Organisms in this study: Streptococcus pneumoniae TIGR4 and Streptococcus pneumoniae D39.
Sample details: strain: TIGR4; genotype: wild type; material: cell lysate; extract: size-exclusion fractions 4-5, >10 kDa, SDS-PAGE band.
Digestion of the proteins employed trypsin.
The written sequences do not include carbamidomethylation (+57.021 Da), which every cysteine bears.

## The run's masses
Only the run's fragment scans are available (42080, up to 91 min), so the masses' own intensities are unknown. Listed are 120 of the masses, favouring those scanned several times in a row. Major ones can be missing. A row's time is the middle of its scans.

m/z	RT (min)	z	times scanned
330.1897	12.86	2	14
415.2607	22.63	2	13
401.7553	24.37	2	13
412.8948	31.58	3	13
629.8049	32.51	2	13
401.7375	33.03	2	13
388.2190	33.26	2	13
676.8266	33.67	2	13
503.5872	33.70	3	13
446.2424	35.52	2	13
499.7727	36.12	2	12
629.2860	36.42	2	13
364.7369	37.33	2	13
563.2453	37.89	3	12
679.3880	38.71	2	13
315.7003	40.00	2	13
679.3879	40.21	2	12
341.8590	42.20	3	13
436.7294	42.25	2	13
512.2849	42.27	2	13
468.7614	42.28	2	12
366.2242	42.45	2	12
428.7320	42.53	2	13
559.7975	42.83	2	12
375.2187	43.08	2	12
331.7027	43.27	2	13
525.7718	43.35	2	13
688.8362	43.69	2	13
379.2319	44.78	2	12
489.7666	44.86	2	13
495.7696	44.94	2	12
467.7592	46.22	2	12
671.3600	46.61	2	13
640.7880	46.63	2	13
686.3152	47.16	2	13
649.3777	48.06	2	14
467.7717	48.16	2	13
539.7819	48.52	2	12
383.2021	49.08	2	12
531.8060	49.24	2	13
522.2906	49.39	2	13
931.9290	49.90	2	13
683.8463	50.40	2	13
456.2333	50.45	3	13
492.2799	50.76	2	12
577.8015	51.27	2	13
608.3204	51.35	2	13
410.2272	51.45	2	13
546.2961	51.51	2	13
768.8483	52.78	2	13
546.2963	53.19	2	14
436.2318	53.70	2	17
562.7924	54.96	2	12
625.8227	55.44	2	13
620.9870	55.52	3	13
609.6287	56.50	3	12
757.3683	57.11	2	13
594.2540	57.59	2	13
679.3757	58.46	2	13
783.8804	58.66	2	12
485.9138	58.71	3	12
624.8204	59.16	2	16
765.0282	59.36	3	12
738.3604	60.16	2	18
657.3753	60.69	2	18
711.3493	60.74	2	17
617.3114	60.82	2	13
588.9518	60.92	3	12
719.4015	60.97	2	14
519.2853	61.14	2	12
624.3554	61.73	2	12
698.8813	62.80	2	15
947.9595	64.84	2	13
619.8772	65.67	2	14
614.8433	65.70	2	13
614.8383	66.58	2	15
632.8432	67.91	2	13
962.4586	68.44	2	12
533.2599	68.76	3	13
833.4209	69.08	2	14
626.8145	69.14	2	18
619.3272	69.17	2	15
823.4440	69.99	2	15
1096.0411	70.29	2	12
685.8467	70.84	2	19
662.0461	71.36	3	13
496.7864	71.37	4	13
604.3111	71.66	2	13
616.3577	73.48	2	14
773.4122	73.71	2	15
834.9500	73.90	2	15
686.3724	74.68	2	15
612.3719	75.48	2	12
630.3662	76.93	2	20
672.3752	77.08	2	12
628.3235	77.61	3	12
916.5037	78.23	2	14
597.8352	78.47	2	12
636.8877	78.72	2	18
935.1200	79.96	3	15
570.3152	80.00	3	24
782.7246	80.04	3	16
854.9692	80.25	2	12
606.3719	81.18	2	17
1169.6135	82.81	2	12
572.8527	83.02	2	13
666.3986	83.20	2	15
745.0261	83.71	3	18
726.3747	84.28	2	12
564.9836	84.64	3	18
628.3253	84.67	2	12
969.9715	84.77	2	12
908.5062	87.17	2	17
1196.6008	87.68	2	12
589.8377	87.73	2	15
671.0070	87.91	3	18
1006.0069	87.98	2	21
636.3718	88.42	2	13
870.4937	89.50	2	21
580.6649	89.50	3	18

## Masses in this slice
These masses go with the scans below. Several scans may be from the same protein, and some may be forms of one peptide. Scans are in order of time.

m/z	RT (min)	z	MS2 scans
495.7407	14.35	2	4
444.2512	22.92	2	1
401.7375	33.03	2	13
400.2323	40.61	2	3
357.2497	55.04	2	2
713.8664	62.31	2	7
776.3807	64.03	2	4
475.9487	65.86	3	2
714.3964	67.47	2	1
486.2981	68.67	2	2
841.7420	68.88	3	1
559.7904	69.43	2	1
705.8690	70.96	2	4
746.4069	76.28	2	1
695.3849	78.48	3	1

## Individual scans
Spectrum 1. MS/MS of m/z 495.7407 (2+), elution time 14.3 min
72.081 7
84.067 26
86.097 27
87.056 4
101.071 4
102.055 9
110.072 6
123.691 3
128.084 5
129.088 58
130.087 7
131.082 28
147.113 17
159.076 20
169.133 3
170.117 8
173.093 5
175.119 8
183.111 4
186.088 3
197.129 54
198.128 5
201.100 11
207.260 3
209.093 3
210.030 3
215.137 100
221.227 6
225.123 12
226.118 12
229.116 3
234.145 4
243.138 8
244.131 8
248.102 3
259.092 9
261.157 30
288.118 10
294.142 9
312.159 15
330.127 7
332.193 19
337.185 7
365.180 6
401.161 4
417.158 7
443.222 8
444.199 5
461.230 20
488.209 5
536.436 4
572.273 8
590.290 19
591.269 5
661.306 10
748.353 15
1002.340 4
Matches:
  EISAEEANK, very strong, 99%
Source protein: Iron-compound ABC transporter, iron compound-binding protein (SPD_0915, A0A0H2ZRN8)
What each peak is: {"86.097": "imm. L/I", "87.056": "imm. N", "102.055": "a1", "130.087": "y1-NH3", "131.082": "internal SA-CO", "147.113": "y1", "159.076": "internal SA", "186.088": "internal AN", "215.137": "a2", "225.123": "b2-H2O", "243.138": "b2", "244.131": "y2-NH3", "259.092": "internal EE", "261.157": "y2", "288.118": "internal SAE", "312.159": "b3-H2O", "332.193": "y3", "443.222": "y4-H2O", "461.230": "y4", "572.273": "y5-H2O", "590.290": "y5", "661.306": "y6", "748.353": "y7"}

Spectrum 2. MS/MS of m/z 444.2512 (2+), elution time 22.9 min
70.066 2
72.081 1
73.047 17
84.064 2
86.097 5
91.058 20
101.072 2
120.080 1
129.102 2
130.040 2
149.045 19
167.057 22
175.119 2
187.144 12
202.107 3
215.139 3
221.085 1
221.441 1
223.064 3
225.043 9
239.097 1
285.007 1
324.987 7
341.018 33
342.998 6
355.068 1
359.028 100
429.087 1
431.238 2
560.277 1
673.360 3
Matches:
  TIIENAAR, strong, 90%
Source protein: UDP-N-acetylglucosamine 1-carboxyvinyltransferase (murA1, A0A0H2ZNL3) (or a close relative)
What each peak is: {"86.097": "imm. L/I", "175.119": "y1", "187.144": "a2", "215.139": "b2", "431.238": "y4", "560.277": "y5", "673.360": "y6"}

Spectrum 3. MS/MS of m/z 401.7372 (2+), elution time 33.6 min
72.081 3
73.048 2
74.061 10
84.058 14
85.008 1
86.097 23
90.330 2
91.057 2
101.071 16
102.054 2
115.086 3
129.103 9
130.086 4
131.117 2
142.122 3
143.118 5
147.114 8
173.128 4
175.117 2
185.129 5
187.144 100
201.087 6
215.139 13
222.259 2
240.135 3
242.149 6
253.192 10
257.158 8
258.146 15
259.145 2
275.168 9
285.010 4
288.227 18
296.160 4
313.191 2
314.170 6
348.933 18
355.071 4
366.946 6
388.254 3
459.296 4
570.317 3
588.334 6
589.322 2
Matches:
  TLEALQK, weak, 50%
  TIEALQK, weak, 50%
Source protein: Iron-compound ABC transporter, iron compound-binding protein (SPD_0915, A0A0H2ZRN8)
What each peak is for the first candidate: {"74.061": "a1", "86.097": "imm. L/I", "101.071": "imm. Q", "102.054": "imm. E", "129.103": "y1-H2O", "130.086": "y1-NH3", "147.114": "y1", "185.129": "internal AL", "187.144": "a2", "201.087": "internal EA", "215.139": "b2", "242.149": "internal LQ", "258.146": "y2-NH3", "275.168": "y2", "296.160": "internal LEA-H2O", "314.170": "internal LEA", "388.254": "y3", "459.296": "y4", "570.317": "y5-H2O", "588.334": "y5"}

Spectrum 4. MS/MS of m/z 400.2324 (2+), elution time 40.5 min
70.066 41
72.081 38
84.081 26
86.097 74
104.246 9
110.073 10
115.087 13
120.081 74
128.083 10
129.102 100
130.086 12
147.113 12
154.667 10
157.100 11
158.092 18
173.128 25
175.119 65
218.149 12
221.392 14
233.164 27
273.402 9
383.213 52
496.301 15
Matches:
  GVFIAHR, strong, 90%
Source protein: Bifunctional protein PyrR (pyrR, Q04K45)
What each peak is: {"72.081": "imm. V", "86.097": "imm. L/I", "110.073": "imm. H", "120.081": "imm. F", "129.102": "a2", "157.100": "b2", "158.092": "y1-NH3", "175.119": "y1", "383.213": "y3", "496.301": "y4"}

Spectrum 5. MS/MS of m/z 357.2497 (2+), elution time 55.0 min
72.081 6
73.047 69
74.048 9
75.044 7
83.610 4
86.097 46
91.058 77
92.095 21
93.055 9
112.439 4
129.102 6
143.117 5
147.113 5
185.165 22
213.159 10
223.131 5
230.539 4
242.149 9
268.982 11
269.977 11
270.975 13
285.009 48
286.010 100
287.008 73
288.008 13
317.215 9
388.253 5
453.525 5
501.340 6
Matches:
  IVLAGIK, weak, 60%
  another sequence or form, weak, 40%
Source protein: Bifunctional protein PyrR (pyrR, Q04K45), if the peptide is right
What each peak is: {"72.081": "imm. V", "86.097": "imm. L/I", "129.102": "y1-H2O", "147.113": "y1", "185.165": "a2", "213.159": "b2", "317.215": "y3", "388.253": "y4", "501.340": "y5"}

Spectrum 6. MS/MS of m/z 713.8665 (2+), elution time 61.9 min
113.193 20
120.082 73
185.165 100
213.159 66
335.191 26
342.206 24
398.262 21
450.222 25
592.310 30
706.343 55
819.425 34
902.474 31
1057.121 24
Matches:
  VLFTM[+15.9949]INAADTSK, strong, 90%
Source protein: Iron-compound ABC transporter, iron compound-binding protein (SPD_0915, A0A0H2ZRN8)
What each peak is: {"120.082": "imm. F", "185.165": "a2", "213.159": "b2", "335.191": "y3", "450.222": "y4", "706.343": "y7", "819.425": "y8"}

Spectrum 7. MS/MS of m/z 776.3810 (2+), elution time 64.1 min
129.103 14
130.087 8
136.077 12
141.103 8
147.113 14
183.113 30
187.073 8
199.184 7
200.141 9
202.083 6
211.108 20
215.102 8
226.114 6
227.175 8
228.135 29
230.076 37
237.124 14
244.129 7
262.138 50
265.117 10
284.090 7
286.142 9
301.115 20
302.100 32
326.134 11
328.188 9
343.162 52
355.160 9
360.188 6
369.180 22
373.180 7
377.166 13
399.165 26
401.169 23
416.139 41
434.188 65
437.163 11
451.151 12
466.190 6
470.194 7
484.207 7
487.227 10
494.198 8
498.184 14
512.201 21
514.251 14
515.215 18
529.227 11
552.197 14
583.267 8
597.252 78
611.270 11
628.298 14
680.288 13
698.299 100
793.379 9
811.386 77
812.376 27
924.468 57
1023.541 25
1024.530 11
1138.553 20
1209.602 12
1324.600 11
Matches:
  INDADVIITYGDDK, very strong, 99%
Source protein: Iron-compound ABC transporter, iron compound-binding protein (SPD_0915, A0A0H2ZRN8)
What each peak is: {"129.103": "y1-H2O", "130.087": "y1-NH3", "136.077": "imm. Y", "147.113": "y1", "187.073": "internal DA", "200.141": "a2", "202.083": "internal ND-CO", "211.108": "b2-NH3", "215.102": "internal DV", "227.175": "internal II", "228.135": "b2", "230.076": "internal ND", "237.124": "internal TY-CO", "244.129": "y2-H2O", "262.138": "y2", "265.117": "internal TY", "286.142": "internal ADV", "301.115": "internal NDA", "302.100": "internal DAD", "326.134": "b3-NH3", "328.188": "internal DVI", "343.162": "b3", "377.166": "y3", "401.169": "internal DADV", "416.139": "internal NDAD", "434.188": "y4", "512.201": "b5-NH3", "529.227": "b5", "597.252": "y5", "611.270": "b6-NH3", "628.298": "b6", "680.288": "y6-H2O", "698.299": "y6", "793.379": "y7-H2O", "811.386": "y7", "924.468": "y8", "1023.541": "y9", "1138.553": "y10", "1209.602": "y11"}

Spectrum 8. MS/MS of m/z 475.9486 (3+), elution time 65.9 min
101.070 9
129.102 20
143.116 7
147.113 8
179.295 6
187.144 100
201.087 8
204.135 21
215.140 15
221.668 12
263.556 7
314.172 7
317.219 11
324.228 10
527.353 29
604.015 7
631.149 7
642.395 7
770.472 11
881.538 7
Matches:
  TLEALQKDPLLGK, weak, 50%
  TIEALQKDPLLGK, weak, 50%
Source protein: Iron-compound ABC transporter, iron compound-binding protein (SPD_0915, A0A0H2ZRN8)
What each peak is for the first candidate: {"101.070": "imm. Q", "129.102": "y1-H2O", "147.113": "y1", "187.144": "a2", "201.087": "internal EA", "204.135": "y2", "215.140": "b2", "314.172": "internal LEA", "317.219": "y3", "324.228": "internal PLL", "527.353": "y5", "642.395": "y6", "770.472": "y7"}

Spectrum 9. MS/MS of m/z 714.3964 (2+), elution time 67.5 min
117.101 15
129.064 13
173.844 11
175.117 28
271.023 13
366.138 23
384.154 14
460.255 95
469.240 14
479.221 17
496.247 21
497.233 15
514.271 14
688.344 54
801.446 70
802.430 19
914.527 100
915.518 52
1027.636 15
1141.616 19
Matches:
  GAGTNIIIIDGVER, strong, 90%
Source protein: UDP-N-acetylglucosamine 1-carboxyvinyltransferase (murA1, A0A0H2ZNL3) (or a close relative)
What each peak is: {"129.064": "b2", "175.117": "y1", "384.154": "b5-NH3", "460.255": "y4", "496.247": "b6-H2O", "497.233": "b6-NH3", "514.271": "b6", "801.446": "y7", "914.527": "y8"}

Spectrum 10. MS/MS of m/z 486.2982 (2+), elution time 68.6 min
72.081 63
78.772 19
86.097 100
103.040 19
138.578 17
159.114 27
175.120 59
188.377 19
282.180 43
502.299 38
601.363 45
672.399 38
Matches:
  VSLAVLVDR, very strong, 99%
Source protein: Bifunctional protein PyrR (pyrR, Q04K45)
What each peak is: {"72.081": "imm. V", "86.097": "imm. L/I", "159.114": "a2", "175.120": "y1", "282.180": "b3-H2O", "502.299": "y4", "601.363": "y5", "672.399": "y6"}

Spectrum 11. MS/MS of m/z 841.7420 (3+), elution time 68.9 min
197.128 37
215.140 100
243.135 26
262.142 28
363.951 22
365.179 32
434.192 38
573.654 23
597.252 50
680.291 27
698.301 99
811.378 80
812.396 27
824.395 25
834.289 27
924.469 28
Relative to scan 7, this peptide measures about 971.46 Da heavier. Recurring here: scan 7's y2, y4, y5, y6, y7 and y8.
Matches:
  EISAEEANKINDADVIITYGDDK, strong, 90%
Source protein: Iron-compound ABC transporter, iron compound-binding protein (SPD_0915, A0A0H2ZRN8)
What each peak is: {"215.140": "a2", "243.135": "b2", "262.142": "y2", "434.192": "y4", "597.252": "y5", "680.291": "y6-H2O", "698.301": "y6", "811.378": "y7", "924.469": "y8"}

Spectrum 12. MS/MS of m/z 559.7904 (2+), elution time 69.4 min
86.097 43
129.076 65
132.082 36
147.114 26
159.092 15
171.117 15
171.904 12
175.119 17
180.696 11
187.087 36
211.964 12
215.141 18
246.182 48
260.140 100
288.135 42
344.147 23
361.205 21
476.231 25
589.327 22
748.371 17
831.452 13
Matches:
  TWEIIDDVK, moderate, 65%
  TWEILDDVK, very weak, 35%
Source protein: Transcriptional regulator, putative (SPD_0588, A0A0H2ZQ29)
What each peak is for the first candidate: {"86.097": "imm. L/I", "147.114": "y1", "159.092": "imm. W", "246.182": "y2", "260.140": "a2", "288.135": "b2", "344.147": "internal IDD", "361.205": "y3", "476.231": "y4", "589.327": "y5", "831.452": "y7"}

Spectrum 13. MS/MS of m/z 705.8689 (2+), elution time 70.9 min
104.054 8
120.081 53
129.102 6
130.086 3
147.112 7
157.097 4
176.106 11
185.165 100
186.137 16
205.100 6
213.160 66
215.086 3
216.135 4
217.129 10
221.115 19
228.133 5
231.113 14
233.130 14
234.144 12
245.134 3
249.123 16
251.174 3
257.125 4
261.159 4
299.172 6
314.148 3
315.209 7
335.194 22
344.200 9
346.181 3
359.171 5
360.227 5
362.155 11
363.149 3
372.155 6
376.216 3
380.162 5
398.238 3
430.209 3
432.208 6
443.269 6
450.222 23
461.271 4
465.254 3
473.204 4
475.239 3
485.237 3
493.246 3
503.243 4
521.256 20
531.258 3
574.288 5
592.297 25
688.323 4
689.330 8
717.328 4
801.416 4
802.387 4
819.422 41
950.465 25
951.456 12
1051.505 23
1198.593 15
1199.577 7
Relative to scan 6, the neutral mass is about 16.00 Da lighter. The peaks in common include that scan's b2, y3, y4 and y8.
Matches:
  VLFTMINAADTSK, very strong, 99%
Source protein: Iron-compound ABC transporter, iron compound-binding protein (SPD_0915, A0A0H2ZRN8)
What each peak is: {"104.054": "imm. M", "120.081": "imm. F", "129.102": "y1-H2O", "130.086": "y1-NH3", "147.112": "y1", "185.165": "a2", "213.160": "b2", "216.135": "y2-H2O", "228.133": "internal IN", "231.113": "internal FT-H2O", "234.144": "y2", "245.134": "internal MI", "249.123": "internal FT", "257.125": "internal NAA", "261.159": "internal LF", "299.172": "internal INA", "335.194": "y3", "346.181": "internal TMI", "360.227": "b3", "362.155": "internal FTM-H2O", "380.162": "internal FTM", "430.209": "internal MINA", "432.208": "y4-H2O", "443.269": "b4-H2O", "450.222": "y4", "461.271": "b4", "493.246": "internal LFTM", "503.243": "y5-H2O", "521.256": "y5", "574.288": "y6-H2O", "592.297": "y6", "688.323": "y7-H2O", "801.416": "y8-H2O", "802.387": "y8-NH3", "819.422": "y8", "950.465": "y9", "1051.505": "y10", "1198.593": "y11"}

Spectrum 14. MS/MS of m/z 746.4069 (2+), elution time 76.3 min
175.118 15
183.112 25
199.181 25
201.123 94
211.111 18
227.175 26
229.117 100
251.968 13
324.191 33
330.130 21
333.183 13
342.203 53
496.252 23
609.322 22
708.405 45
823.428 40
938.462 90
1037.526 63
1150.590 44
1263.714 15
Matches:
  EVILVDDVLYTGR, very strong, 99%
Source protein: Bifunctional protein PyrR (pyrR, Q04K45)
What each peak is: {"175.118": "y1", "199.181": "internal IL-CO", "201.123": "a2", "211.111": "b2-H2O", "227.175": "internal IL", "229.117": "b2", "324.191": "b3-H2O", "330.130": "internal VDD", "333.183": "y3", "342.203": "b3", "496.252": "y4", "708.405": "y6", "823.428": "y7", "938.462": "y8", "1037.526": "y9", "1150.590": "y10", "1263.714": "y11"}

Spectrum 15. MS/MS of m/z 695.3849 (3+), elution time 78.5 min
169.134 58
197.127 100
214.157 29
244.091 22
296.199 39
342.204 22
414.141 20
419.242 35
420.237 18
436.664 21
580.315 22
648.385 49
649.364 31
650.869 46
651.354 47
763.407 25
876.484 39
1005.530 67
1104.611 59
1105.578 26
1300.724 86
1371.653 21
Matches:
  QLENLSVPVVELDTKPFR, strong, 90%
Source protein: Bifunctional protein PyrR (pyrR, Q04K45)
What each peak is: {"169.134": "internal VP-CO", "197.127": "internal VP", "214.157": "a2", "244.091": "internal EN", "296.199": "internal VPV", "342.204": "internal VEL", "419.242": "y3", "580.315": "b5-H2O", "648.385": "y5", "650.869": "y11(2+)", "763.407": "y6", "876.484": "y7", "1005.530": "y8", "1104.611": "y9", "1300.724": "y11"}

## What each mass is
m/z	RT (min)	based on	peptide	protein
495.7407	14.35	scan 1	EISAEEANK	Iron-compound ABC transporter, iron compound-binding protein (A0A0H2ZRN8)
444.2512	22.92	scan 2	TIIENAAR	murA1 (or a close relative)
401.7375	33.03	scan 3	TLEALQK (I or L uncertain)	Iron-compound ABC transporter, iron compound-binding protein (A0A0H2ZRN8)
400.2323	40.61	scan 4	GVFIAHR	pyrR
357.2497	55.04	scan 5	IVLAGIK (uncertain)	pyrR, if the peptide is right
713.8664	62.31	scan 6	VLFTM[+15.9949]INAADTSK	Iron-compound ABC transporter, iron compound-binding protein (A0A0H2ZRN8)
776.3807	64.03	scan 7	INDADVIITYGDDK	Iron-compound ABC transporter, iron compound-binding protein (A0A0H2ZRN8)
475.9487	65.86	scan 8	TLEALQKDPLLGK (I or L uncertain)	Iron-compound ABC transporter, iron compound-binding protein (A0A0H2ZRN8)
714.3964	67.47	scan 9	GAGTNIIIIDGVER	murA1 (or a close relative)
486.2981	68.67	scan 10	VSLAVLVDR	pyrR
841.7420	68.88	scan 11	EISAEEANKINDADVIITYGDDK	Iron-compound ABC transporter, iron compound-binding protein (A0A0H2ZRN8)
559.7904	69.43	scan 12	TWEIIDDVK (I or L uncertain)	Transcriptional regulator, putative (A0A0H2ZQ29)
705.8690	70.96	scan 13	VLFTMINAADTSK	Iron-compound ABC transporter, iron compound-binding protein (A0A0H2ZRN8)
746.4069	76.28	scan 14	EVILVDDVLYTGR	pyrR
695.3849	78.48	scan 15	QLENLSVPVVELDTKPFR	pyrR

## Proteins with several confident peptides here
- Scans 1, 3, 6, 7, 8, 11 and 13: 6 peptides of Iron-compound ABC transporter, iron compound-binding protein (SPD_0915, A0A0H2ZRN8). These scans cover residues 209-221 and 258-293 of its 341 residues.
- Scans 2 and 9: 2 peptides of UDP-N-acetylglucosamine 1-carboxyvinyltransferase (murA1, A0A0H2ZNL3). These scans cover residues 182-189 and 209-222 of its 419 residues. Each could also come from a close relative.
- Scans 4, 10, 14 and 15: 4 peptides of Bifunctional protein PyrR (pyrR, Q04K45). These scans cover residues 42-48, 55-72, 92-104 and 122-130 of its 173 residues. Scan 5 may belong here too.